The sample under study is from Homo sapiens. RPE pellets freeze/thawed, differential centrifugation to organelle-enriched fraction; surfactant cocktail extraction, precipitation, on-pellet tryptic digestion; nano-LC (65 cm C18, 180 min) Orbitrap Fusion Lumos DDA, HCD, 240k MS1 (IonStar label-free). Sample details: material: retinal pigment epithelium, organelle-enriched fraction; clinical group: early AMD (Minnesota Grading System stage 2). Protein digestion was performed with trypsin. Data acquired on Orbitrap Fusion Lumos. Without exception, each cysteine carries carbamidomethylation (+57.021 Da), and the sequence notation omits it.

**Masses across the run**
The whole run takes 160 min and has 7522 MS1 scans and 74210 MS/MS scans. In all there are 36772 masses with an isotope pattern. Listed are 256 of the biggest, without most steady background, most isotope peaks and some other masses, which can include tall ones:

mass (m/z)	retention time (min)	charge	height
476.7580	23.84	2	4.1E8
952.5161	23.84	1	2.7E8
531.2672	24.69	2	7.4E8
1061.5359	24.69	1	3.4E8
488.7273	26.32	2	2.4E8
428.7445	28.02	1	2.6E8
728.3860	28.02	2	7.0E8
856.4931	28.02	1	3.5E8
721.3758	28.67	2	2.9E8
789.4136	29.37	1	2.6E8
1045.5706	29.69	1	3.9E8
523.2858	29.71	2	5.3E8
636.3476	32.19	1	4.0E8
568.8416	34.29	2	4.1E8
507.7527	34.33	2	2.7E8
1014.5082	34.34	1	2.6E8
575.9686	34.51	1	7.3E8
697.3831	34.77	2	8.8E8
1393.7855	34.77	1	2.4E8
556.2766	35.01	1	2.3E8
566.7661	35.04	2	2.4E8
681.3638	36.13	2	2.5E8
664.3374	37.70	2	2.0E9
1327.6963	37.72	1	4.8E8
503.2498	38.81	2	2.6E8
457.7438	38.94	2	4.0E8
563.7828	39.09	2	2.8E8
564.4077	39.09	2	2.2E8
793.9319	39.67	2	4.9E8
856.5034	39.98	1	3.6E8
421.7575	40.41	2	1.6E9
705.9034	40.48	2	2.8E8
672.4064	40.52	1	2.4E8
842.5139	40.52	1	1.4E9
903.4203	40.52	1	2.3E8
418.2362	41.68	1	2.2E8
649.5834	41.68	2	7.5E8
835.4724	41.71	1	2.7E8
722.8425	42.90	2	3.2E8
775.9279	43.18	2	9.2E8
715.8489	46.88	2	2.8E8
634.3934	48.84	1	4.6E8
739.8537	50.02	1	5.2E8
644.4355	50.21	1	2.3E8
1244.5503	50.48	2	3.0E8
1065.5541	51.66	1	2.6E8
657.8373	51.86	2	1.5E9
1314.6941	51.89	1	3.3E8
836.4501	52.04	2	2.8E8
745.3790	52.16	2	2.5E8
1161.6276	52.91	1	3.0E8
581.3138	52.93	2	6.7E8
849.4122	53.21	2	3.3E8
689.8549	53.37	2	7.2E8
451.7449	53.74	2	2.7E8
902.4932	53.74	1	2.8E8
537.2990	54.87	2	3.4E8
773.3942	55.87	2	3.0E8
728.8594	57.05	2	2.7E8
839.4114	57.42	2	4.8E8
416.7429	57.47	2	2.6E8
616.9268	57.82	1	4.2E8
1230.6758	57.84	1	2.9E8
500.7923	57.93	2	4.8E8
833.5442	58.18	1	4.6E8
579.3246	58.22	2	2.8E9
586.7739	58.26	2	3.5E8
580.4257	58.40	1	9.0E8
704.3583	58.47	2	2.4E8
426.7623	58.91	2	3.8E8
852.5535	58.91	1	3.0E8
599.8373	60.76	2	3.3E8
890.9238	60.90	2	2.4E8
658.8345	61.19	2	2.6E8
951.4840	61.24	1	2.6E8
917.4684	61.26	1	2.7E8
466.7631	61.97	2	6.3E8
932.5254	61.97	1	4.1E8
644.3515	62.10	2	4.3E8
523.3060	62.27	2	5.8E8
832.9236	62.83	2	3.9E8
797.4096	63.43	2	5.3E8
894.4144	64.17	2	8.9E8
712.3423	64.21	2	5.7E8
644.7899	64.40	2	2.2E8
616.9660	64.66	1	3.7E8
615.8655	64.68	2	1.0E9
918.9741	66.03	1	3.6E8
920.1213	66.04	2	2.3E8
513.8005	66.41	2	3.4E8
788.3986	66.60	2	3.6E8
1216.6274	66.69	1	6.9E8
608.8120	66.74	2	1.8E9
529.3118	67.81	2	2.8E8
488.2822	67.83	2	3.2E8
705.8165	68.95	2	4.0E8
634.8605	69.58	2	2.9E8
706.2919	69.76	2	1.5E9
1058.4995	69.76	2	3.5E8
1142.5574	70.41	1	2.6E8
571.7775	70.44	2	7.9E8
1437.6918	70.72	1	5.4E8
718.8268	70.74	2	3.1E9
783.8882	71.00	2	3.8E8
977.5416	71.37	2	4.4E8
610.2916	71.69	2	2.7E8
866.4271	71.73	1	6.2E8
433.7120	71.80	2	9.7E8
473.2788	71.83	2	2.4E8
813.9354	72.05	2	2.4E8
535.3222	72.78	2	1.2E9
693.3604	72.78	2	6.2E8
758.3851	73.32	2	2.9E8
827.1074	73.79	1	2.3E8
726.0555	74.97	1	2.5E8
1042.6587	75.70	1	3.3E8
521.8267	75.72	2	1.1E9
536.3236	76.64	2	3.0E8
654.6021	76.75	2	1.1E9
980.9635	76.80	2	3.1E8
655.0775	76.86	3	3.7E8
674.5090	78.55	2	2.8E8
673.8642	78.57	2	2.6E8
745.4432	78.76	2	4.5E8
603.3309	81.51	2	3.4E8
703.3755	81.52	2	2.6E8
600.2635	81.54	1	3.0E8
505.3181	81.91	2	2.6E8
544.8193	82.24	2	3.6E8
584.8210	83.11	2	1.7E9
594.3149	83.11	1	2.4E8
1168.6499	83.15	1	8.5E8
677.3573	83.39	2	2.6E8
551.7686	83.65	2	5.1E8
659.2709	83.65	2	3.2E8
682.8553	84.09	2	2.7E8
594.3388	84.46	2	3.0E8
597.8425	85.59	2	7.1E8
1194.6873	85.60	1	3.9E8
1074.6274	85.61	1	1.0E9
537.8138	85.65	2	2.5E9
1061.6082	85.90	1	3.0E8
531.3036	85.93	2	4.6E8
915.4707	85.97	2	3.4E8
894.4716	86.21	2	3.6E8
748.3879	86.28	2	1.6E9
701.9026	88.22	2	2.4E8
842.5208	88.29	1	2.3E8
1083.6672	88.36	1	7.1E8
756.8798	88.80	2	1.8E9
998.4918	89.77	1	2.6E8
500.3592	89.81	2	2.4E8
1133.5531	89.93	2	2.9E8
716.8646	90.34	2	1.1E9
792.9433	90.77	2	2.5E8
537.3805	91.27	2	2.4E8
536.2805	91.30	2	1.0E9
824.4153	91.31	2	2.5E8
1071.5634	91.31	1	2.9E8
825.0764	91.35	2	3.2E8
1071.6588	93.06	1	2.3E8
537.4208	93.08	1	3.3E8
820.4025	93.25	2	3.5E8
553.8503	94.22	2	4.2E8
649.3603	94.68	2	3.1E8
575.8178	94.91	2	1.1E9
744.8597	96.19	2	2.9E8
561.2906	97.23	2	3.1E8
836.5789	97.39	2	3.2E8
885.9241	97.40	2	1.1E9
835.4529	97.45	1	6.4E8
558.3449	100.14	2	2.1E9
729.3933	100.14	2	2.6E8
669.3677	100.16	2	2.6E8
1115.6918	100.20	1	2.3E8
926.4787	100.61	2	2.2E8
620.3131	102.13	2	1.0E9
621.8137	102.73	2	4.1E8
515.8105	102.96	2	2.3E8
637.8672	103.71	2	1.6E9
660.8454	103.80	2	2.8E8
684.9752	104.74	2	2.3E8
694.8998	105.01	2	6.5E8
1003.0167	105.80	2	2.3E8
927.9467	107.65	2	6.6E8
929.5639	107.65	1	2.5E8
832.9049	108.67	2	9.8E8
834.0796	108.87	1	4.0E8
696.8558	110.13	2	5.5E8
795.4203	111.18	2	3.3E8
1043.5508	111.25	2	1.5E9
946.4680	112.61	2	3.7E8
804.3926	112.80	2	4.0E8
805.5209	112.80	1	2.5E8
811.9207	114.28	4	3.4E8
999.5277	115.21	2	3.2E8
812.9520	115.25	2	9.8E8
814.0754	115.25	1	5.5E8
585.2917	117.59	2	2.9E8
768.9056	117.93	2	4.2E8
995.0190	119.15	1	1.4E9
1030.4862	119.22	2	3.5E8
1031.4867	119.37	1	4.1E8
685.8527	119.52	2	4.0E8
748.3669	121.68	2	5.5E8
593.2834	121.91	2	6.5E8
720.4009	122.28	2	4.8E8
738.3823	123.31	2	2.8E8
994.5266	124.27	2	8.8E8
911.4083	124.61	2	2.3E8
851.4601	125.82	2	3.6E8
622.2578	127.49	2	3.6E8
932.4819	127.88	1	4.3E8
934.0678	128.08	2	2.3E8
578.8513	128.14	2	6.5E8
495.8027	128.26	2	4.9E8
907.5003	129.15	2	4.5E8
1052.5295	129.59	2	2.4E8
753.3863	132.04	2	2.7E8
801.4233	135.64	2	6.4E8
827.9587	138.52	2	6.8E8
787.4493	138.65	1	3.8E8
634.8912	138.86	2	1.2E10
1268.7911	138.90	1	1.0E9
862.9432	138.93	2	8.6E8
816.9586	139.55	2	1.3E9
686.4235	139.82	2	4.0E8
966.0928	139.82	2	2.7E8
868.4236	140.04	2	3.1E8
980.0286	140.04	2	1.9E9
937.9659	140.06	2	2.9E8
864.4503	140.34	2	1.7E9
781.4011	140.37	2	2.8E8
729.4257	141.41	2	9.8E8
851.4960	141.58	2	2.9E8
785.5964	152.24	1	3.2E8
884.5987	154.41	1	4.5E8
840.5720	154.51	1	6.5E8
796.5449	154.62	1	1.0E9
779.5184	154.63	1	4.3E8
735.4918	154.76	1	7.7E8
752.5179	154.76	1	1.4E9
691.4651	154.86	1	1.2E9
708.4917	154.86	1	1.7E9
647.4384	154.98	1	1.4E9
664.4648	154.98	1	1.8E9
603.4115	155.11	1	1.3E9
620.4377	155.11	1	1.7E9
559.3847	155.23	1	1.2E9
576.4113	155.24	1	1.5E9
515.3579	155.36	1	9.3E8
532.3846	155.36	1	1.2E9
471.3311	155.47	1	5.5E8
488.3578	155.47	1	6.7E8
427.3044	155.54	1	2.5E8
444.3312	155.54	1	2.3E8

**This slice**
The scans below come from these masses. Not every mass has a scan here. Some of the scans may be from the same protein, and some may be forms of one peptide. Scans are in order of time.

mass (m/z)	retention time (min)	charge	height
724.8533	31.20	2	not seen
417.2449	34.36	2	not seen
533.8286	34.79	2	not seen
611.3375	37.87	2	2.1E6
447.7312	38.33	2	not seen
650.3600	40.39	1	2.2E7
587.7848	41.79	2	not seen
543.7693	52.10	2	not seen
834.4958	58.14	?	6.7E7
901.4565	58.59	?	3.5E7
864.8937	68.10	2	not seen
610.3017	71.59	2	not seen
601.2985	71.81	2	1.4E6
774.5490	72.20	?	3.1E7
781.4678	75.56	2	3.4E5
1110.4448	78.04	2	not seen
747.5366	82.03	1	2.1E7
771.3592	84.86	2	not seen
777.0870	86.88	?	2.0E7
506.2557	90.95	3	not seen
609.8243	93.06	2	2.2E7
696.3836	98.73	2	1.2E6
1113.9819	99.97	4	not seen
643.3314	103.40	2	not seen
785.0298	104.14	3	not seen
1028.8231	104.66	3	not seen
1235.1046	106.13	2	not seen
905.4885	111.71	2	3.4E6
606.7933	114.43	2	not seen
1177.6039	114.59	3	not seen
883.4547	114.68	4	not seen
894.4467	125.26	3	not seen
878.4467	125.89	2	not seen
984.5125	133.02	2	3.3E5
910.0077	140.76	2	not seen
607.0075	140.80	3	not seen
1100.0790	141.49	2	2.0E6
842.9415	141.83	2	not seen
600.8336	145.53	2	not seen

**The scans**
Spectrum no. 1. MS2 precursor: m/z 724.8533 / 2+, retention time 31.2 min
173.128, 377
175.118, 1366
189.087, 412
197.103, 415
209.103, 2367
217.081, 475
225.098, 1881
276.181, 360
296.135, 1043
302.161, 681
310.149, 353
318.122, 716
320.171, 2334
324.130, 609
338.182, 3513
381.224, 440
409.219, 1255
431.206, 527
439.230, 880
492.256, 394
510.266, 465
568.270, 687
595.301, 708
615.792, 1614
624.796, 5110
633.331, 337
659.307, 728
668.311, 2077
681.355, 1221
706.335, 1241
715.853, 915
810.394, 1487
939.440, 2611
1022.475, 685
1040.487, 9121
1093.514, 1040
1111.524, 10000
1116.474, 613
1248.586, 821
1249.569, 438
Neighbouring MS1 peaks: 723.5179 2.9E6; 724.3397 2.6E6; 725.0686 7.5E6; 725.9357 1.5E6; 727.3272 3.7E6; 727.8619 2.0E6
Fragment matches: 175.118 = y1 +R | 439.230 = y3 +TY | 568.270 = y4 +E | 681.355 = y5 +L | 810.394 = y6 +E | 939.440 = y7 +E | 1040.487 = y8 +T | 1248.586 = y10 +HA | 624.796 = y10²⁺ | 668.311 = y11²⁺ +S | 338.182 = b3 +ISH | 409.219 = b4 +A | 510.266 = b5 +T | 1111.524 = b10 | 1022.475 = y8-H2O | 615.792 = y10-H2O²⁺ | 659.307 = y11-H2O²⁺ | 320.171 = b3-H2O | 492.256 = b5-H2O | 1093.514 = b10-H2O | 173.128 = a2 | 381.224 = a4 | 715.853 = p-H2O²⁺ | 197.103 = int SH-CO | 209.103 = int HA | 225.098 = int SH | 296.135 = int SHA | 310.149 = int HAT
ID: ISHATEELETYR
ID confidence: confident

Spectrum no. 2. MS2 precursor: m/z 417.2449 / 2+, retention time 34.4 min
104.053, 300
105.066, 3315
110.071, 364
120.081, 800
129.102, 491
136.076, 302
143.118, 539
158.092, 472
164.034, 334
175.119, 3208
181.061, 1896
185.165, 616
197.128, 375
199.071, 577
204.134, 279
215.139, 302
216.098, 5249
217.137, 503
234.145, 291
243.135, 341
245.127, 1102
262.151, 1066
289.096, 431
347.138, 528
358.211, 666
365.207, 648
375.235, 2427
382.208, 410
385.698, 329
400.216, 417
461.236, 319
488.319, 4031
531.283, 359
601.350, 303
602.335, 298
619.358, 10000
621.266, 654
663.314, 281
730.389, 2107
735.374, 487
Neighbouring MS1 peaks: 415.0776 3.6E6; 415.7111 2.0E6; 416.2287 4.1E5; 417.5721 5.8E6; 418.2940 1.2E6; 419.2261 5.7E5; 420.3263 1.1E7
Fragment matches: 175.119 = y1 +R | 619.358 = y5 | 215.139 = b2 +TL | 531.283 = b5 +SQT | 158.092 = y1-NH3 | 601.350 = y5-H2O | 602.335 = y5-NH3 | 358.211 = y6-NH3²⁺ | 197.128 = b2-H2O
ID: TLSQTKR
ID confidence: possible

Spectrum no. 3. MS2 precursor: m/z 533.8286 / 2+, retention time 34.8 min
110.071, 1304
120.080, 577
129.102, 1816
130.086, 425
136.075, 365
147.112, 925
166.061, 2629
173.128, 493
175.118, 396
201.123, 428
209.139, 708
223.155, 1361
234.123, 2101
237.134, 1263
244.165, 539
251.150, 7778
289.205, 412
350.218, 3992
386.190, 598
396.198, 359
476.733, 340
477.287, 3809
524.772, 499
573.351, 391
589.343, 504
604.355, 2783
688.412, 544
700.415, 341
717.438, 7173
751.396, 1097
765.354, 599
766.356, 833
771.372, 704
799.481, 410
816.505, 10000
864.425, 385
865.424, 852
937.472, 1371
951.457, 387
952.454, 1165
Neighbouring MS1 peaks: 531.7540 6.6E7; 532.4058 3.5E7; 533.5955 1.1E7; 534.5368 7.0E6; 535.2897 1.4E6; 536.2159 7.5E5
Fragment matches: 147.112 = y1 +K | 244.165 = y2 +P | 604.355 = y5 +GFR | 717.438 = y6 +L | 816.505 = y7 +V | 477.287 = y8²⁺ +H | 251.150 = b2 +IH | 350.218 = b3 +V | 129.102 = y1-H2O | 130.086 = y1-NH3 | 700.415 = y6-NH3 | 799.481 = y7-NH3 | 223.155 = a2 | 209.139 = int HV-CO | 237.134 = int HV | 110.071 = imm H | 120.080 = imm F
ID: IHVLGFRPK
ID confidence: confident

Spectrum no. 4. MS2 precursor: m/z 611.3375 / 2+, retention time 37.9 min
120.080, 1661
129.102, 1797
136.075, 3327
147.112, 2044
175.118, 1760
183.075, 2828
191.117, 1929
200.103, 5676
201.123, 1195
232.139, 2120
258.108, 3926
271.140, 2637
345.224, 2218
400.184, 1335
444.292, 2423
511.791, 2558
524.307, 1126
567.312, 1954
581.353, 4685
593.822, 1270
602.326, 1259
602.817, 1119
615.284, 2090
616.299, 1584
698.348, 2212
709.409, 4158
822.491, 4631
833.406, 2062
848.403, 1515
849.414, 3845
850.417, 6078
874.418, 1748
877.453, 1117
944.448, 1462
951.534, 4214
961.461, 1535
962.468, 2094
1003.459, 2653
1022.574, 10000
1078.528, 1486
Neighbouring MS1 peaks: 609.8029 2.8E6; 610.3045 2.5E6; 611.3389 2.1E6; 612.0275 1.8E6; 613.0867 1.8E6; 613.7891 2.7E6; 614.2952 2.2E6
Fragment matches: 175.118 = y1 +R | 232.139 = y2 +G | 345.224 = y3 +L | 444.292 = y4 +V | 581.353 = y5 +H | 709.409 = y6 +Q | 822.491 = y7 +L | 951.534 = y8 +E | 1022.574 = y9 +A | 511.791 = y9²⁺ | 200.103 = b2 +AQ | 271.140 = b3 +A | 400.184 = b4 +E | 877.453 = b8 | 567.312 = y10-NH3²⁺ | 183.075 = b2-NH3 | 602.326 = p-H2O²⁺
ID: AQAELQHVLGR
ID confidence: confident

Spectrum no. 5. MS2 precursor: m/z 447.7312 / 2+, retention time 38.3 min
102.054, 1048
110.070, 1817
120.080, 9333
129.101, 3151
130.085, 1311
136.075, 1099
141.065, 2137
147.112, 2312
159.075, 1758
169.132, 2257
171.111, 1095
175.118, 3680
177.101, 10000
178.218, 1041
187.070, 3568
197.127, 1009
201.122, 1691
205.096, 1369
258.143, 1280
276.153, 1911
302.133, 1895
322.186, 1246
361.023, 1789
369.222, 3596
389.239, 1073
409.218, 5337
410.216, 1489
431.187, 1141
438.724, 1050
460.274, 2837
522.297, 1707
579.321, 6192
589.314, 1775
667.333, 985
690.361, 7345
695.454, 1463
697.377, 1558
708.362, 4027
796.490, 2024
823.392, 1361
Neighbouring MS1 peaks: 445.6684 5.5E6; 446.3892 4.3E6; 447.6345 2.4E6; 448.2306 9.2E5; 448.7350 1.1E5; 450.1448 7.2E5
Fragment matches: 147.112 = y1 +K | 276.153 = y2 +E | 389.239 = y3 +L | 460.274 = y4 +A | 589.314 = y5 +E | 690.361 = y6 +T | 205.096 = b2 +GF | 129.101 = y1-H2O | 130.085 = y1-NH3 | 258.143 = y2-H2O | 410.216 = y7-H2O²⁺ | 177.101 = a2 | 438.724 = p-H2O²⁺ | 302.133 = int TEA | 102.054 = imm E | 120.080 = imm F
ID: GFTEALEK
ID confidence: confident
Another precursor seems to contribute: ADEGISFR [z=2] - 175.118 = y1 | 187.070 = b2 | 322.186 = y2 | 409.218 = y3 | 522.297 = y4 | 579.321 = y5 | 708.362 = y6 | 823.392 = y7

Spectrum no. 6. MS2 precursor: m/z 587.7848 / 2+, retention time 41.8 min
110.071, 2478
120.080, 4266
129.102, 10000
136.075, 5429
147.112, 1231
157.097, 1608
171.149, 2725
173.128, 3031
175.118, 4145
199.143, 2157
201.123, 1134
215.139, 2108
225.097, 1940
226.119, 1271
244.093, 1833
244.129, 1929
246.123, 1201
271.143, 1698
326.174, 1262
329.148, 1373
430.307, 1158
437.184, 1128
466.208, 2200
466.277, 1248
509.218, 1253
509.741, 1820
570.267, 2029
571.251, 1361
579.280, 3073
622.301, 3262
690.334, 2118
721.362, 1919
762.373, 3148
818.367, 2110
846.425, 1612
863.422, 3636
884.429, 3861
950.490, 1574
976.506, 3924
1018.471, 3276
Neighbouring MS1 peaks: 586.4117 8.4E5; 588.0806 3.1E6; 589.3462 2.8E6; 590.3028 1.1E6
Fragment matches: 329.148 = y2 +FY | 466.208 = y3 +H | 1018.471 = y8 | 509.741 = y8²⁺ | 157.097 = b2 +GV | 244.129 = b3 +S | 846.425 = b8 | 226.119 = b3-H2O | 129.102 = a2 | 173.128 = int SL-CO | 201.123 = int SL | 215.139 = int LT | 110.071 = imm H | 120.080 = imm F | 136.075 = imm Y
ID: GVSLTNHHFY
ID confidence: confident

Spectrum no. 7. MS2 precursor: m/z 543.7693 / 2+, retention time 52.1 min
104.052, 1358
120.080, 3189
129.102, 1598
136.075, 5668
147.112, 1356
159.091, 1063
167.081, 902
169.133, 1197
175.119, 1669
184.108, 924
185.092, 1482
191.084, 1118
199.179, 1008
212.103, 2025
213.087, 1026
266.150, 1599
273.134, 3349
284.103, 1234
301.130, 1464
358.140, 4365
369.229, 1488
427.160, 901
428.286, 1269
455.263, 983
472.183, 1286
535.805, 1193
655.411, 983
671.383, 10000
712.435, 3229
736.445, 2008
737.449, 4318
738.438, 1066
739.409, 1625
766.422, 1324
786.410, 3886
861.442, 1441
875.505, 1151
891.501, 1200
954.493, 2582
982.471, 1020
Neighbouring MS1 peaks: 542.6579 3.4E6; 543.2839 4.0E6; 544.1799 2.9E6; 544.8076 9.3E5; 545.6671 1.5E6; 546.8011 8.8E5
Fragment matches: 175.119 = y1 +R | 671.383 = y6 | 786.410 = y7 +D | 301.130 = b2 +NW | 954.493 = y8-H2O | 284.103 = b2-NH3 | 273.134 = a2 | 159.091 = imm W
ID: NWDPAQLSR
ID confidence: probable

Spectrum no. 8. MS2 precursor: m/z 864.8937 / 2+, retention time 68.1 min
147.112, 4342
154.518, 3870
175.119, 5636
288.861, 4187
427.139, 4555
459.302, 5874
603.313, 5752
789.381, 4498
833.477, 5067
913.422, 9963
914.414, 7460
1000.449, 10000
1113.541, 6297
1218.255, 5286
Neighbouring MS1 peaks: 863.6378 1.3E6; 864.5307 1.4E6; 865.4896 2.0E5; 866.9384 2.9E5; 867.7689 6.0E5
Fragment matches: 175.119 = y1 +R | 1000.449 = y8 | 1113.541 = y9 +L | 913.422 = b10
ID: APSDTGSLSPPWDQDR
ID confidence: probable

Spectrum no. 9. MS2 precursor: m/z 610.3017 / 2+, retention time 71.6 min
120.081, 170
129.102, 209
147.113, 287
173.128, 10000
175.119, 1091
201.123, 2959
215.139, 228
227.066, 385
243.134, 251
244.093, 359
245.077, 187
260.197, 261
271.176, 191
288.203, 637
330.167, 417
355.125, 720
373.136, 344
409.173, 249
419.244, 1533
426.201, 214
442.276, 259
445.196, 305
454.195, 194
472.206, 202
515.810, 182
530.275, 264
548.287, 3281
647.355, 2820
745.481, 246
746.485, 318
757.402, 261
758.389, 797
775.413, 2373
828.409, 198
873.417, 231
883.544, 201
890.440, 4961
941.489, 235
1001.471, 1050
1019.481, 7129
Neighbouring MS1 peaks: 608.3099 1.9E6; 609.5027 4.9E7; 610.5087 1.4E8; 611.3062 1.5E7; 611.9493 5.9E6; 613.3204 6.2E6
Fragment matches: 175.119 = y1 +R | 288.203 = y2 +L | 419.244 = y3 +M | 548.287 = y4 +E | 647.355 = y5 +V | 775.413 = y6 +Q | 890.440 = y7 +D | 1019.481 = y8 +E | 201.123 = b2 +SL | 330.167 = b3 +E | 445.196 = b4 +D | 271.176 = y2-NH3 | 530.275 = y4-H2O | 757.402 = y6-H2O | 758.389 = y6-NH3 | 873.417 = y7-NH3 | 1001.471 = y8-H2O | 173.128 = a2 | 215.139 = int LE-CO | 227.066 = int ED-H2O | 243.134 = int LE | 244.093 = int DQ | 245.077 = int ED | 355.125 = int EDQ-H2O | 373.136 = int EDQ | 472.206 = int EDQV
ID: SLEDQVEMLR
ID confidence: confident

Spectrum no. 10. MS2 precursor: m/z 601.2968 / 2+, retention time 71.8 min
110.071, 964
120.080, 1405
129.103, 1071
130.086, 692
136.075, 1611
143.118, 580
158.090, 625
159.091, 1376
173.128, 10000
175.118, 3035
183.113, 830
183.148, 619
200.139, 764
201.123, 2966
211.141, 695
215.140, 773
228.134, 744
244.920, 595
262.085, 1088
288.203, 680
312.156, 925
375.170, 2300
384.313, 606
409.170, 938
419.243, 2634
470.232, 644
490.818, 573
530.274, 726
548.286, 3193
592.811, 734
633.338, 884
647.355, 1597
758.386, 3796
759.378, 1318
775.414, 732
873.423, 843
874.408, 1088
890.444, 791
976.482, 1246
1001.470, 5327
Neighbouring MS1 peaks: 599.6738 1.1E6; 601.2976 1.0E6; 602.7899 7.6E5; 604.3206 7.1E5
Against scan 9, this peptide measures about 18.01 Da lighter. Recurring here: that scan's b2, y1, y2, y3, y4, y5, y6 and y7. Moved by the same mass: scan 9's b3 to 312.156, y8 to 1001.470.
Fragment matches: 175.118 = y1 +R | 288.203 = y2 +L | 419.243 = y3 +M | 548.286 = y4 +E | 647.355 = y5 +V | 775.414 = y6 +Q | 890.444 = y7 +D | 1001.470 = y8 +E(-h2o) | 201.123 = b2 +SL | 312.156 = b3 +E(-h2o) | 158.090 = y1-NH3 | 530.274 = y4-H2O | 758.386 = y6-NH3 | 873.423 = y7-NH3 | 183.113 = b2-H2O | 409.170 = b4-H2O | 173.128 = a2 | 200.139 = int QV-CO | 228.134 = int QV
ID: SLE(-h2o)DQVEMLR
ID confidence: probable

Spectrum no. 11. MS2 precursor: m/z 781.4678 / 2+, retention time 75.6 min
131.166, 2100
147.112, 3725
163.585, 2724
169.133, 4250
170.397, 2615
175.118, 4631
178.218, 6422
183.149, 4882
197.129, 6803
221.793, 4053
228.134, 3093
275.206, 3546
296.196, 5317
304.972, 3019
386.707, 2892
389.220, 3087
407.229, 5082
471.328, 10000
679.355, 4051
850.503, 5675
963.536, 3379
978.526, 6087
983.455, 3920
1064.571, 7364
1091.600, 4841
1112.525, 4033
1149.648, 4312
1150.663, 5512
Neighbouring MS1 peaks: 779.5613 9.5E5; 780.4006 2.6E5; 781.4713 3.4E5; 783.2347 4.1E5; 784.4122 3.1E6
Fragment matches: 147.112 = y1 +K | 275.206 = y2 +K | 471.328 = y4 +PV | 850.503 = y7 +HEI | 1149.648 = y10 +DAL | 978.526 = b9 | 1091.600 = b10 +I | 197.129 = b2-H2O | 296.196 = b3-H2O
ID: ITVVDALHEIPVKK
ID confidence: probable

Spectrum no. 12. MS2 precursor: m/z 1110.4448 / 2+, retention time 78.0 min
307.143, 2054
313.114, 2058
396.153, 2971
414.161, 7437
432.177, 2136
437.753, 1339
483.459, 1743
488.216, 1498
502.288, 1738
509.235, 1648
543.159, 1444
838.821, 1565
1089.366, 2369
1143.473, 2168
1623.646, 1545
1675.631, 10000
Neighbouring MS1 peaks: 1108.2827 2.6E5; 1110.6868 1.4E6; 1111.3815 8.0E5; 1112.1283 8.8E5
Fragment matches: 307.143 = y2 +CK | 1089.366 = y8 | 1675.631 = y13 | 432.177 = b5 | 313.114 = b4-H2O | 414.161 = b5-H2O | 488.216 = int PFDQ
ID: DGSATIPFDQVNDDYCDCK
ID confidence: possible

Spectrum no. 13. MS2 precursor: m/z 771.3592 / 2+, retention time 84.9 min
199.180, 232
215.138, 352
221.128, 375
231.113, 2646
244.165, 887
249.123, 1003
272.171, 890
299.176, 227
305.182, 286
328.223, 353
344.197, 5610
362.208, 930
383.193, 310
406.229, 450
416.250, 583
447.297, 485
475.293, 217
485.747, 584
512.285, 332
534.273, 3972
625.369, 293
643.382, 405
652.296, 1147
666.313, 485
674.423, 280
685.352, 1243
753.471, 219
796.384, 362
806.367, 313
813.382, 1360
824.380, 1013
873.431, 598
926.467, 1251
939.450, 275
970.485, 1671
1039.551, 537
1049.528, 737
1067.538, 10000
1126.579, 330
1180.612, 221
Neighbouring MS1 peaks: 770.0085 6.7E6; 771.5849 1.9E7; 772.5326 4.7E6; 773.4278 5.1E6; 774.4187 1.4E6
Fragment matches: 305.182 = y3 +SAK | 406.229 = y4 +T | 666.313 = y6 +ME | 813.382 = y7 +F | 926.467 = y8 +L | 1039.551 = y9 +L | 1126.579 = y10 +S
ID: ADDNSLLFMETSAK
ID confidence: probable

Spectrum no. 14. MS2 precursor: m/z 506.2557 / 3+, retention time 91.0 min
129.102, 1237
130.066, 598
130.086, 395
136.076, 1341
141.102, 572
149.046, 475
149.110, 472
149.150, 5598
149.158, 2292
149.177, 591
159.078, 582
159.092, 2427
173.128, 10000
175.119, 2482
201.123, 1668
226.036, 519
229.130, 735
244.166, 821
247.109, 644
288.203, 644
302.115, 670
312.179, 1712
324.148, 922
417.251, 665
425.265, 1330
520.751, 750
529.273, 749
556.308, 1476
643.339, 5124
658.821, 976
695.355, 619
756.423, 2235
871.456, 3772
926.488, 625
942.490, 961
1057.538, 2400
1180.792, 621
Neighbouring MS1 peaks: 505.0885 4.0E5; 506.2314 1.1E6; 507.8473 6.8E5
Fragment matches: 175.119 = y1 +R | 312.179 = y2 +H | 425.265 = y3 +L | 556.308 = y4 +M | 643.339 = y5 +S | 756.423 = y6 +L | 871.456 = y7 +D | 1057.538 = y8 +W | 529.273 = y8²⁺ | 658.821 = y11²⁺ +TGT | 201.123 = b2 +SL | 520.751 = y8-NH3²⁺ | 173.128 = a2 | 159.078 = int TG | 302.115 = int WD | 159.092 = imm W
ID: SLTGTWDLSMLHR
ID confidence: confident

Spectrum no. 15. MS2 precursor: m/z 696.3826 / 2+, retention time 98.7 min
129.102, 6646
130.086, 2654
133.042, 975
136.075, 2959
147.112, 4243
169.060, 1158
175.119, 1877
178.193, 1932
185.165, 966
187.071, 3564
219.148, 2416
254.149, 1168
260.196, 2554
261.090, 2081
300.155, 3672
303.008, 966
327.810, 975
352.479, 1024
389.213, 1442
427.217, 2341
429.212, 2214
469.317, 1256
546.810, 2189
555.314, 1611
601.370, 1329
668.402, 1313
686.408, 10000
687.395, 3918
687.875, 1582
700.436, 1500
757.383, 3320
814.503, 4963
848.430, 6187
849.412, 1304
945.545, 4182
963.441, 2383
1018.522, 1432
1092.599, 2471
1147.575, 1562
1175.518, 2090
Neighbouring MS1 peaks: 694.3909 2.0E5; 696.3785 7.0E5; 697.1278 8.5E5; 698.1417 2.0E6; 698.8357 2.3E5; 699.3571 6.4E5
Fragment matches: 147.112 = y1 +K | 260.196 = y2 +L | 686.408 = y6 | 814.503 = y7 +K | 945.545 = y8 +M | 546.810 = y9²⁺ +F | 187.071 = b2 +EG | 300.155 = b3 +I | 129.102 = y1-H2O | 130.086 = y1-NH3 | 668.402 = y6-H2O | 169.060 = b2-H2O | 429.212 = b4-H2O | 687.875 = p-NH3²⁺ | 427.217 = int PSEL
ID: EGIFMKPSELLK
ID confidence: confident

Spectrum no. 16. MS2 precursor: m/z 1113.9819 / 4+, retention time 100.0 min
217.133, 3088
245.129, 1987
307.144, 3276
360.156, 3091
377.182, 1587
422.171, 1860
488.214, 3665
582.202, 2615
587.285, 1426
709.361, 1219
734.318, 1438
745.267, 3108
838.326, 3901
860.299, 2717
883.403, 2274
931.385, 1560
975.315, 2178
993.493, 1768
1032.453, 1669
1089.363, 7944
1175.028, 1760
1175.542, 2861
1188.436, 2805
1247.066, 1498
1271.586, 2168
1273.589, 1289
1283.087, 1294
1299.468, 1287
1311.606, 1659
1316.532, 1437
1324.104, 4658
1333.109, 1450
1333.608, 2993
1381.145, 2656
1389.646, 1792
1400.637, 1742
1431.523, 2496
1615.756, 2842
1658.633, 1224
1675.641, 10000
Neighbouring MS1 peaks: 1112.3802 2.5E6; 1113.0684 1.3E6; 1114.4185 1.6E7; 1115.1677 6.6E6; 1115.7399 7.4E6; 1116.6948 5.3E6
Fragment matches: 307.144 = y2 +CK | 422.171 = y3 +D | 582.202 = y4 +C | 745.267 = y5 +Y | 860.299 = y6 +D | 975.315 = y7 +D | 1089.363 = y8 +N | 1188.436 = y9 +V | 1431.523 = y11 +DQ | 1675.641 = y13 +PF | 838.326 = y13²⁺ | 709.361 = b7 | 993.493 = b9 +HF | 1271.586 = b11 +YD | 1400.637 = b12 +E | 1615.756 = b14 +SK | 1175.028 = b20²⁺ | 1247.066 = b22²⁺ +GS | 1333.109 = b24²⁺ +AT | 1389.646 = b25²⁺ +I | 1299.468 = y10-NH3 | 1658.633 = y13-NH3 | 1273.589 = b23-H2O²⁺ | 1324.104 = b24-H2O²⁺ | 1381.145 = b25-NH3²⁺ | 217.133 = int PF-CO | 245.129 = int PF | 360.156 = int PFD | 488.214 = int PFDQ | 587.285 = int PFDQV | 734.318 = int PFTCLD | 1333.608 = b24²⁺ iso1
ID: GVSLTNHHFYDESKPFTCLDGSATIPFDQVNDDYCDCK
ID confidence: probable

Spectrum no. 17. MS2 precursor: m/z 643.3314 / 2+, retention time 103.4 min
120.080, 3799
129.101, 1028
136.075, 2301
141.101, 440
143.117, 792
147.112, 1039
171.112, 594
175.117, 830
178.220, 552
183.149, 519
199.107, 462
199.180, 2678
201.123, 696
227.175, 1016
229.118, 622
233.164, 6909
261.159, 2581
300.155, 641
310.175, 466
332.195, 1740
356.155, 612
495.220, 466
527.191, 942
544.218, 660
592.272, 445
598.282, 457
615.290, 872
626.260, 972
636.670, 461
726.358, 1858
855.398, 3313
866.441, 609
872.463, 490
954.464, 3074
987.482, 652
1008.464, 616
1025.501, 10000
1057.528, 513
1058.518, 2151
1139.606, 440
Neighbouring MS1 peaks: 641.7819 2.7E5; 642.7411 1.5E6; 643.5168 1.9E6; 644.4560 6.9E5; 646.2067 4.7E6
Fragment matches: 175.117 = y1 +R | 726.358 = y5 | 855.398 = y6 +E | 954.464 = y7 +V | 1025.501 = y8 +A | 261.159 = b2 +FI | 332.195 = b3 +A | 233.164 = a2 | 143.117 = int AV-CO | 171.112 = int AV | 201.123 = int VE-CO | 229.118 = int VE | 300.155 = int AVE | 120.080 = imm F
ID: FIAVEQEFFR
ID confidence: confident

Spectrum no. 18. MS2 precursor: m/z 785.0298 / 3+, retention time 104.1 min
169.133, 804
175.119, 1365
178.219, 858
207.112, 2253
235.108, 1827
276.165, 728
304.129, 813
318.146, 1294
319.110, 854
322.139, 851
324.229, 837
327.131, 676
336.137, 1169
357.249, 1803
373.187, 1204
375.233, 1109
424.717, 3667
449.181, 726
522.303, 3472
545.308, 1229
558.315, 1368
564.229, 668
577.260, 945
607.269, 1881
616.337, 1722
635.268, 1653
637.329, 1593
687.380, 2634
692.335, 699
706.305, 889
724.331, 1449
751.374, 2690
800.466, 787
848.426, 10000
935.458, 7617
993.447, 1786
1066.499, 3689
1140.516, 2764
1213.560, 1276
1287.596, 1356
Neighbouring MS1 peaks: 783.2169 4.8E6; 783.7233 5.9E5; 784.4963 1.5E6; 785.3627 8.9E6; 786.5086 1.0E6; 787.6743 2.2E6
Fragment matches: 175.119 = y1 +R | 276.165 = y2 +T | 375.233 = y3 +V | 522.303 = y4 +F | 637.329 = y5 +D | 751.374 = y6 +N | 848.426 = y7 +P | 424.717 = y7²⁺ | 935.458 = y8 +S | 1066.499 = y9 +M | 1213.560 = y10 +F | 235.108 = b2 +YA | 322.139 = b3 +S | 993.447 = b9 | 1140.516 = b10 +F | 1287.596 = b11 +F | 304.129 = b3-H2O | 207.112 = a2 | 327.131 = int PND
ID: YASIEKN(deam)GEFFMSPNDFVTR
ID confidence: probable

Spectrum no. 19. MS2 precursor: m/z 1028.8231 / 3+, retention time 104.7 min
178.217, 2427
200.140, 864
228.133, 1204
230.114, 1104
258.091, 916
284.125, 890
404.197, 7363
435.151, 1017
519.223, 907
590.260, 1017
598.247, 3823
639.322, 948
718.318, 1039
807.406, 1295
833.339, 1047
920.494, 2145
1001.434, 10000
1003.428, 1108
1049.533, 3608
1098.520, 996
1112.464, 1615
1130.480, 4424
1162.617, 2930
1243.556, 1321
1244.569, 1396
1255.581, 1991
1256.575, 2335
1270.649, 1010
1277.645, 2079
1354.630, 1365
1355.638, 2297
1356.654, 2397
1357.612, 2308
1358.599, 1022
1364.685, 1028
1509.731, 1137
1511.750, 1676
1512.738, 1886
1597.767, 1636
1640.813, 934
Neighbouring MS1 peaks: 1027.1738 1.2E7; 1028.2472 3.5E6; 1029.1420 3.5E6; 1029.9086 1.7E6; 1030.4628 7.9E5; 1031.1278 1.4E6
Fragment matches: 404.197 = y3 +PCK | 519.223 = y4 +D | 590.260 = y5 +A | 718.318 = y6 +Q | 833.339 = y7 +D | 1001.434 = y9 +PA | 1130.480 = y10 +E | 1243.556 = y11 +I | 1357.612 = y12 +N | 230.114 = b3 +SAA | 807.406 = b8 | 920.494 = b9 +L | 1049.533 = b10 +E | 1162.617 = b11 +I | 1277.645 = b12 +D | 639.322 = b12²⁺ | 1364.685 = b13 +S | 1112.464 = y10-H2O | 1255.581 = y22-H2O²⁺ | 1509.731 = b14-H2O | 1597.767 = b15-NH3 | 200.140 = int LN-CO | 228.133 = int LN | 258.091 = int PC | 284.125 = int PAD | 598.247 = int PADQAD | 1244.569 = y11 iso1
ID: SAAAQQLHLEIDSYSLNIEPADQADPCK
ID confidence: confident

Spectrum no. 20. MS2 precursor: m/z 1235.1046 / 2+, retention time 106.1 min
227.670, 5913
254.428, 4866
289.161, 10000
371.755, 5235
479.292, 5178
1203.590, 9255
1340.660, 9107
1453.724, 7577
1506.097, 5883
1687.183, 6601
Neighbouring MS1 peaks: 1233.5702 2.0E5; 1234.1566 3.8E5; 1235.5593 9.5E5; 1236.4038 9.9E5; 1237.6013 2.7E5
Fragment matches: 289.161 = y3 +GGR | 1203.590 = y12 | 1340.660 = y13 +H | 1453.724 = y14 +L
ID: GTAEGAVDAMLLHGQDVITVSN(deam)GGR
ID confidence: possible

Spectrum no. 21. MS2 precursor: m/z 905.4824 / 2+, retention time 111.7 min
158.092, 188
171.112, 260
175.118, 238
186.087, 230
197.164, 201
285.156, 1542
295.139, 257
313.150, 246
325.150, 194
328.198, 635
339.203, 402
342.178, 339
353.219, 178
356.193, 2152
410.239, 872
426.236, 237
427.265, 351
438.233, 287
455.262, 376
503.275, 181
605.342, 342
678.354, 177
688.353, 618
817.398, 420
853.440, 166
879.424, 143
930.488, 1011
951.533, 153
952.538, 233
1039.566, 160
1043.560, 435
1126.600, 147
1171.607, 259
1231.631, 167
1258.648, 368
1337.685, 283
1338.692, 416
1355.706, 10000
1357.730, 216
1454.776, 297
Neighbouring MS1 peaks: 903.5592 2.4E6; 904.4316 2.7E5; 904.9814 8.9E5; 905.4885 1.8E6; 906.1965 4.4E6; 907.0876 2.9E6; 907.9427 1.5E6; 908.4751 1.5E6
Fragment matches: 175.118 = y1 +R | 1171.607 = y10 | 930.488 = b9 | 1043.560 = b10 +I | 158.092 = y1-NH3 | 853.440 = y15-NH3²⁺
ID: SRPLANGHPILNNNHR
ID confidence: unlikely
Competing matches: RTLSDPPSPLPHGPPNK (unlikely)
More than one sequence is compatible with the scan.

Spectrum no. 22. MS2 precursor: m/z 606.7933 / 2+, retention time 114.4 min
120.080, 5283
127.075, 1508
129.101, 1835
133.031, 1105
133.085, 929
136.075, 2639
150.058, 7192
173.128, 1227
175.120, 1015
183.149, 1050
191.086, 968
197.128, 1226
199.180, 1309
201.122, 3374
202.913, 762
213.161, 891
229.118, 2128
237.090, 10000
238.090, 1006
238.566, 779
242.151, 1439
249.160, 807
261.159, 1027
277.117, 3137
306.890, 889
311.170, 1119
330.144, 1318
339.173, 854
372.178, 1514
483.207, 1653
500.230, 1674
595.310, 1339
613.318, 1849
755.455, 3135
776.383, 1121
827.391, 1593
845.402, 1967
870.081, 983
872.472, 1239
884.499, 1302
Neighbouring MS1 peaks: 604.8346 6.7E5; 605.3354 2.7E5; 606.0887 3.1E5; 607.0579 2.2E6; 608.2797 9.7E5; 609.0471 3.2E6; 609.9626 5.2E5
Fragment matches: 150.058 = y1 +M | 237.090 = y2 +S | 242.151 = b2 +QI | 500.230 = b4 +EE | 613.318 = b5 +L | 776.383 = b6 +Y | 483.207 = b4-NH3 | 595.310 = b5-H2O | 845.402 = b7-H2O | 173.128 = int SI-CO | 201.122 = int SI | 372.178 = int IEE | 136.075 = imm Y
ID: QIEELYSISM
ID confidence: confident

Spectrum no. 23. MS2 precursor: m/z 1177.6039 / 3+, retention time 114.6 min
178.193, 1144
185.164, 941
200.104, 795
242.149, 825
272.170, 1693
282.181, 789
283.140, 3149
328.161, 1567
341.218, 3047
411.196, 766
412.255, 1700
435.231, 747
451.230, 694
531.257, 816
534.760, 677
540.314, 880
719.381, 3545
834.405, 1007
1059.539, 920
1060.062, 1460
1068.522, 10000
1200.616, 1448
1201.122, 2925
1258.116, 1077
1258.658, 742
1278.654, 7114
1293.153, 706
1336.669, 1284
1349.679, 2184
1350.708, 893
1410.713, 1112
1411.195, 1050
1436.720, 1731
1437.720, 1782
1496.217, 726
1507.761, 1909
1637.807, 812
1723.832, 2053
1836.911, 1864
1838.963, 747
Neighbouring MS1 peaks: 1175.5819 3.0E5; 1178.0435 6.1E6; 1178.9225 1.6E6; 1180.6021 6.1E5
Fragment matches: 272.170 = y2 +PR | 435.231 = y3 +Y | 719.381 = y6 +GNL | 834.405 = y7 +D | 1068.522 = y9 +PH | 534.760 = y9²⁺ | 1278.654 = y11 +PI | 1349.679 = y12 +A | 1436.720 = y13 +S | 1507.761 = y14 +A | 1723.832 = y16 +SE | 1836.911 = y17 +L | 1059.539 = y20²⁺ +PAI | 1200.616 = y23²⁺ +PAN | 1293.153 = y25²⁺ +AN | 1336.669 = y26²⁺ +S | 341.218 = b3 +VIQ | 412.255 = b4 +A | 540.314 = b5 +Q | 185.164 = a2 | 200.104 = int QA | 242.149 = int IQ | 282.181 = int PAI | 283.140 = int ANP | 328.161 = int QAQ | 451.230 = int PANPA | 1201.122 = y23²⁺ iso1 | 1437.720 = y13 iso1
ID: VIQAQTAFSANPANPAILSEASAPIPHDGNLYPR
ID confidence: confident

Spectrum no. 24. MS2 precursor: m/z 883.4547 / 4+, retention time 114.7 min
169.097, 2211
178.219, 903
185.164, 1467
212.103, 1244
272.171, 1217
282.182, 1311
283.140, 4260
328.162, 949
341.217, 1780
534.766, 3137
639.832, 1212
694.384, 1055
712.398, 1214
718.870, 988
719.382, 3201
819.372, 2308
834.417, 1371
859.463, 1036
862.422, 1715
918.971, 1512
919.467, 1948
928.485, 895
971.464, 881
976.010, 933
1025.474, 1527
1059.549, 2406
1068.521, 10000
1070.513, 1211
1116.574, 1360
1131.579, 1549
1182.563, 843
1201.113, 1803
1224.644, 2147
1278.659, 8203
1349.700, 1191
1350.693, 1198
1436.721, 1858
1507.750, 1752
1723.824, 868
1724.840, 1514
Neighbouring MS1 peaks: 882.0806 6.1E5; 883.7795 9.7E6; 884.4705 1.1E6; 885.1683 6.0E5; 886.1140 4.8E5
Same neutral mass as scan 23, at another charge and at about the same time. Recurring here: scan 23's y9, y9²⁺, y11, y12, y13, y14, y16 and y20²⁺.
Fragment matches: 272.171 = y2 +PR | 719.382 = y6 | 834.417 = y7 +D | 971.464 = y8 +H | 1068.521 = y9 +P | 534.766 = y9²⁺ | 1278.659 = y11 +PI | 639.832 = y11²⁺ | 1349.700 = y12 +A | 1436.721 = y13 +S | 718.870 = y13²⁺ | 1507.750 = y14 +A | 1723.824 = y16 +SE | 862.422 = y16²⁺ | 918.971 = y17²⁺ +L | 1059.549 = y20²⁺ +PAI | 1116.574 = y21²⁺ +N | 341.217 = b3 +VIQ | 712.398 = b7 | 859.463 = b8 +F | 1131.579 = b11 +SAN | 694.384 = b7-H2O | 928.485 = b9-H2O | 185.164 = a2 | 169.097 = int PA | 212.103 = int NP | 282.182 = int PAI | 283.140 = int ANP | 328.162 = int QAQ | 919.467 = y17²⁺ iso1 | 1350.693 = y12 iso1 | 1724.840 = y16 iso1
ID: VIQAQTAFSANPANPAILSEASAPIPHDGNLYPR
ID confidence: confident

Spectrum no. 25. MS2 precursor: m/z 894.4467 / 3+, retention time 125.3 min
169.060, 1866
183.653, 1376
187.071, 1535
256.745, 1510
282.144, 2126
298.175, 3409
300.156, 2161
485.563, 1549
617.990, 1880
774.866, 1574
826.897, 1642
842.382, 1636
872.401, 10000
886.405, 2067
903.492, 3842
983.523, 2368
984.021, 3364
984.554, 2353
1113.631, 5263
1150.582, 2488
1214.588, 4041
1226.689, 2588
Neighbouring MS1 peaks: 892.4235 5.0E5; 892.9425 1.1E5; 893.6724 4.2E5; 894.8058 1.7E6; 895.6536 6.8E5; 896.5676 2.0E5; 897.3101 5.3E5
Fragment matches: 903.492 = y8 | 1113.631 = y10 +PL | 983.523 = y17²⁺ | 187.071 = b2 +EG | 300.156 = b3 +L | 169.060 = b2-H2O | 282.144 = b3-H2O | 984.021 = y17²⁺ iso1
ID: EGLAESEPMICHTLPLPEGFQVVK
ID confidence: possible

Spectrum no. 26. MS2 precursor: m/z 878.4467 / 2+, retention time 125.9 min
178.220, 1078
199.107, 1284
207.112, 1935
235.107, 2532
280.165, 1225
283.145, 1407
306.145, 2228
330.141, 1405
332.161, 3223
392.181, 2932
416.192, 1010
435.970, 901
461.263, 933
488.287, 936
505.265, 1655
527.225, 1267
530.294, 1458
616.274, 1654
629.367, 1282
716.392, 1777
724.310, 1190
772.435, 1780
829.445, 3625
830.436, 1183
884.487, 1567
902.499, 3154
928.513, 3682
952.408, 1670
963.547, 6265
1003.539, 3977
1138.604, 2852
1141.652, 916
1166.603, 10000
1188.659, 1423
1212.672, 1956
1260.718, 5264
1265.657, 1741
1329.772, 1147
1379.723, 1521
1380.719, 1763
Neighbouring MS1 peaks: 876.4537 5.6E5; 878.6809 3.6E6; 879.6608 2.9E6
Fragment matches: 488.287 = y4 | 716.392 = y6 +VE | 902.499 = y8 +SV | 1003.539 = y9 +T | 1166.603 = y10 +Y | 1379.723 = y12 +NV | 235.107 = b2 +AY | 306.145 = b3 +A | 884.487 = y8-H2O | 207.112 = a2 | 1380.719 = y12 iso1
ID: AYAANVYTSVVEELAR
ID confidence: confident

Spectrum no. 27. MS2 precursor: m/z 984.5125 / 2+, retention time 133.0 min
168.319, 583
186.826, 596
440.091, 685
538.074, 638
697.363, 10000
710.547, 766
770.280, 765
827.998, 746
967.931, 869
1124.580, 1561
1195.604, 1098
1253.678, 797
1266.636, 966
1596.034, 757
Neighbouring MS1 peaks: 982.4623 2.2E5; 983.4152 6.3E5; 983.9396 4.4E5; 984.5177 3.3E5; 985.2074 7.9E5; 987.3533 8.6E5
Fragment matches: 697.363 = y6 | 1124.580 = y10 | 1195.604 = y11 +A | 1266.636 = y12 +A
ID: AALEGFLAALQADPPQAER
ID confidence: possible

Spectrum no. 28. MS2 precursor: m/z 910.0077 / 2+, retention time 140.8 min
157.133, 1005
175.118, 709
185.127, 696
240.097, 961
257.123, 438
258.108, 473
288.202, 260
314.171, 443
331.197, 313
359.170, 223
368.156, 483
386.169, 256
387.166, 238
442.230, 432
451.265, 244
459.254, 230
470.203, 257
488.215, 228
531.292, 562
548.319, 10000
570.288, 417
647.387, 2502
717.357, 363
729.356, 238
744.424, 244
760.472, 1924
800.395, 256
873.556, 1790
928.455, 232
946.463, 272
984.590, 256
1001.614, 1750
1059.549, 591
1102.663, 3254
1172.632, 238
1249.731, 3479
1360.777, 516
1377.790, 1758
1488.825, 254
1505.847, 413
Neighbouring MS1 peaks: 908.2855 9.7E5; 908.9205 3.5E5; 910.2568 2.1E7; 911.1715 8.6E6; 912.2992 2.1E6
Fragment matches: 175.118 = y1 +R | 288.202 = y2 +L | 451.265 = y3 +Y | 548.319 = y4 +P | 647.387 = y5 +V | 760.472 = y6 +L | 873.556 = y7 +L | 1001.614 = y8 +Q | 1102.663 = y9 +T | 1249.731 = y10 +F | 1377.790 = y11 +Q | 1505.847 = y12 +Q | 185.127 = b2 +AL | 314.171 = b3 +E | 442.230 = b4 +Q | 570.288 = b5 +Q | 717.357 = b6 +F | 946.463 = b8 +TQ | 1059.549 = b9 +L | 1172.632 = b10 +L | 531.292 = y4-NH3 | 984.590 = y8-NH3 | 1488.825 = y12-NH3 | 744.424 = y12-H2O²⁺ | 800.395 = b7-H2O | 928.455 = b8-H2O | 157.133 = a2 | 240.097 = int EQ-H2O | 257.123 = int QQ | 258.108 = int EQ | 368.156 = int EQQ-H2O | 386.169 = int EQQ
ID: ALEQQFTQLLVPYLR
ID confidence: confident

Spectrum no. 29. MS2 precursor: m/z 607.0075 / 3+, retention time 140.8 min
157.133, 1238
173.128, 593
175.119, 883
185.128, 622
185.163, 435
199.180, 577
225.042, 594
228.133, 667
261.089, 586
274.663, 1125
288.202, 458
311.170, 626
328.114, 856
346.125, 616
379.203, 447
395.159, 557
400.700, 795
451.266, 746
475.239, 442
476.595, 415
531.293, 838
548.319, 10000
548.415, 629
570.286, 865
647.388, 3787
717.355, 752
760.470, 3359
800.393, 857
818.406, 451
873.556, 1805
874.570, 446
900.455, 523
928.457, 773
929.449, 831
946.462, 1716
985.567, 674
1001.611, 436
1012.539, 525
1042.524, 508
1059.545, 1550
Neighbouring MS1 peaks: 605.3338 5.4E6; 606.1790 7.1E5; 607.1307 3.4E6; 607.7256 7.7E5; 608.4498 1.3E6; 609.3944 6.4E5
Same neutral mass as scan 28, in a different charge state and at about the same time. Shared peaks include that scan's y1, y2, y3, y4, y5, y6, y7 and y8.
Fragment matches: 175.119 = y1 +R | 288.202 = y2 +L | 451.266 = y3 +Y | 548.319 = y4 +P | 274.663 = y4²⁺ | 647.388 = y5 +V | 760.470 = y6 +L | 873.556 = y7 +L | 1001.611 = y8 +Q | 185.128 = b2 +AL | 570.286 = b5 +EQQ | 717.355 = b6 +F | 818.406 = b7 +T | 946.462 = b8 +Q | 1059.545 = b9 +L | 531.293 = y4-NH3 | 800.393 = b7-H2O | 928.457 = b8-H2O | 1042.524 = b9-NH3 | 157.133 = a2
ID: ALEQQFTQLLVPYLR
ID confidence: confident

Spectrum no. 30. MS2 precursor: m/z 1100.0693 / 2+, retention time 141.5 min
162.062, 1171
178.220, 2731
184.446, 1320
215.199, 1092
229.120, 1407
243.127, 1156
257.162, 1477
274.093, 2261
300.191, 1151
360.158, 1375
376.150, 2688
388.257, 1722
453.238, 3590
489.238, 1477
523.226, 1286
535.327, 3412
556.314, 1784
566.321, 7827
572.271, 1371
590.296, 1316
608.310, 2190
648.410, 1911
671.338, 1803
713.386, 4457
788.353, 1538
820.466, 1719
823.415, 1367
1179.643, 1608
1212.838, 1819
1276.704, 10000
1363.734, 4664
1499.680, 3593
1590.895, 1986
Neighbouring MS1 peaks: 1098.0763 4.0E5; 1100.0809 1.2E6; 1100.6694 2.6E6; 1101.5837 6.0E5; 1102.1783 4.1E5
Fragment matches: 556.314 = y4 | 1179.643 = y10 | 1276.704 = y11 +P | 1363.734 = y12 +S | 360.158 = b3 +FPD | 523.226 = b4 +Y | 376.150 = int PDY | 489.238 = int PDYL
ID: FPDYLTVSPPIGDLQVFYK
ID confidence: probable

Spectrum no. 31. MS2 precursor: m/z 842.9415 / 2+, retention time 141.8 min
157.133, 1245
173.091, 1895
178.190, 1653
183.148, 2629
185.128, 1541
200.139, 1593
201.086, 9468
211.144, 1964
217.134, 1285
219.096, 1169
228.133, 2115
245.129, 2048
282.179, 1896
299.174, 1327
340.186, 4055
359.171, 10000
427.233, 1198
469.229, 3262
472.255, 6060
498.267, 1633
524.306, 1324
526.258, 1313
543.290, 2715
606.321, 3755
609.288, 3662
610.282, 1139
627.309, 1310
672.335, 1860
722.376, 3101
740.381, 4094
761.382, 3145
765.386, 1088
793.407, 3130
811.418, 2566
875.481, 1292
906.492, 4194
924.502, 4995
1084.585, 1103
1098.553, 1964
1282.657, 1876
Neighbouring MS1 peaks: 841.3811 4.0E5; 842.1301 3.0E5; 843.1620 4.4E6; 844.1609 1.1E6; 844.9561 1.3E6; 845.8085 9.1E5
Fragment matches: 219.096 = y2 +EA | 761.382 = y7 | 185.128 = b2 +IA | 282.179 = b3 +P | 524.306 = b5 +LE | 811.418 = b8 +EGT | 924.502 = b9 +L | 1282.657 = b12 +PFN | 201.086 = y2-H2O | 793.407 = b8-H2O | 906.492 = b9-H2O | 157.133 = a2 | 340.186 = int PLE | 359.171 = int PFN | 469.229 = int PLEE | 472.255 = int LPFN | 543.290 = int PFNLA | 672.335 = int PFNLAE
ID: IAPLEEGTLPFNLAEA
ID confidence: probable

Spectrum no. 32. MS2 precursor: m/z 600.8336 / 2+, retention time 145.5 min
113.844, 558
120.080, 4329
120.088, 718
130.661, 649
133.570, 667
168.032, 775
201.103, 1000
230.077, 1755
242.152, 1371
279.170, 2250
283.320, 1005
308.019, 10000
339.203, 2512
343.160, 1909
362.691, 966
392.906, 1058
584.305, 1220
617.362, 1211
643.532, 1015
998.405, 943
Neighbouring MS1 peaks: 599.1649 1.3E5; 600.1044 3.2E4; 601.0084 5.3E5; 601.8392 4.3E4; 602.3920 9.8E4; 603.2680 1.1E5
Fragment matches: 279.170 = y2 +FL | 617.362 = y5 +PLQ | 230.077 = b2 +DN | 343.160 = b3 +L | 584.305 = b5 +QL | 339.203 = int QLP | 120.080 = imm F
ID: DNLQLPLQFL
ID confidence: probable

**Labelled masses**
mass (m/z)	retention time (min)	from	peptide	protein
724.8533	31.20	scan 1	ISHATEELETYR	MIA2 (or a close relative)
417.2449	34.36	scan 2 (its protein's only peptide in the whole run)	TLSQTKR (uncertain)	CNTRL, if the peptide is right (rests on one peptide)
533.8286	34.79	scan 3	IHVLGFRPK	IMPG1
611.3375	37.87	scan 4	AQAELQHVLGR	SMPD2
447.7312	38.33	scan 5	GFTEALEK	ACOX2
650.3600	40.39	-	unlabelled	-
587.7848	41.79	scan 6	GVSLTNHHFY	PRKCSH
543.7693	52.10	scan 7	NWDPAQLSR	VPS45
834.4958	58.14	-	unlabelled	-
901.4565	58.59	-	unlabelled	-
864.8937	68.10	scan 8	APSDTGSLSPPWDQDR	MIA2
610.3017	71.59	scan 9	SLEDQVEMLR	PRKCSH
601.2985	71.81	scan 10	SLE(-h2o)DQVEMLR	PRKCSH
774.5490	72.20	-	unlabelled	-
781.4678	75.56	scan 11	ITVVDALHEIPVKK	IGFBP7
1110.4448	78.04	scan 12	DGSATIPFDQVNDDYCDCK (uncertain)	PRKCSH, if the peptide is right
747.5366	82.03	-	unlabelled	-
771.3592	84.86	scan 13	ADDNSLLFMETSAK	RAB5B (or a close relative)
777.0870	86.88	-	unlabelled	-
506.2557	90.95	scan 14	SLTGTWDLSMLHR	MAN2B2
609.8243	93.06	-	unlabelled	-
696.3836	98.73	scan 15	EGIFMKPSELLK	SDF2
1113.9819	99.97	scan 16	GVSLTNHHFYDESKPFTCLDGSATIPFDQVNDDYCDCK	PRKCSH
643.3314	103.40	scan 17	FIAVEQEFFR	MAN2B2
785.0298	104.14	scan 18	YASIEKN(deam)GEFFMSPNDFVTR	SLC25A13
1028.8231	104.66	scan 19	SAAAQQLHLEIDSYSLNIEPADQADPCK	IMPG1
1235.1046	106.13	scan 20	GTAEGAVDAMLLHGQDVITVSN(deam)GGR (uncertain)	EMC1, if the peptide is right
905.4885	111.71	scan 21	SRPLANGHPILNNNHR (only a guess)	CERS2, if the peptide is right
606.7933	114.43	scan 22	QIEELYSISM	ACSL6
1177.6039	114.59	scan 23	VIQAQTAFSANPANPAILSEASAPIPHDGNLYPR	SDCBP
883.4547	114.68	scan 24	VIQAQTAFSANPANPAILSEASAPIPHDGNLYPR	SDCBP
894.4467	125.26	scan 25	EGLAESEPMICHTLPLPEGFQVVK (uncertain)	CTCF, if the peptide is right
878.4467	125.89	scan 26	AYAANVYTSVVEELAR	MAN2B2
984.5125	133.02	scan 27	AALEGFLAALQADPPQAER (uncertain)	APLP1, if the peptide is right
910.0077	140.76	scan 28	ALEQQFTQLLVPYLR	IMPG1
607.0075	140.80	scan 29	ALEQQFTQLLVPYLR	IMPG1
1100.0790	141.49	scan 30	FPDYLTVSPPIGDLQVFYK	RARS1
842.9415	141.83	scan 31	IAPLEEGTLPFNLAEA	SLC25A13
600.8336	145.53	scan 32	DNLQLPLQFL	NPC1

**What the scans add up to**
- Scans 1 and 8: 2 peptides of Melanoma inhibitory activity protein 2 (MIA2, Q96PC5). These scans cover residues 1029-1040 and 1196-1211 of its 1412 residues. 1 of the peptides could also come from a close relative.
- Scans 3, 19, 28 and 29: 3 peptides of Interphotoreceptor matrix proteoglycan 1 (IMPG1, Q17R60). These scans cover residues 283-291, 600-614 and 662-689 of its 797 residues.
- Scans 6, 9, 10 and 16: 3 peptides of Glucosidase 2 subunit beta (PRKCSH, P14314). These scans cover residues 22-59 and 168-177 of its 528 residues. Scan 12 may belong here too.
- Scans 14, 17 and 26: 3 peptides of Epididymis-specific alpha-mannosidase (MAN2B2, Q9Y2E5). These scans cover residues 51-66, 72-81 and 954-966 of its 1009 residues.
- Scans 18 and 31: 2 peptides of Electrogenic aspartate/glutamate antiporter SLC25A13, mitochondrial (SLC25A13, Q9UJS0). These scans cover residues 24-43 and 293-308 of its 675 residues.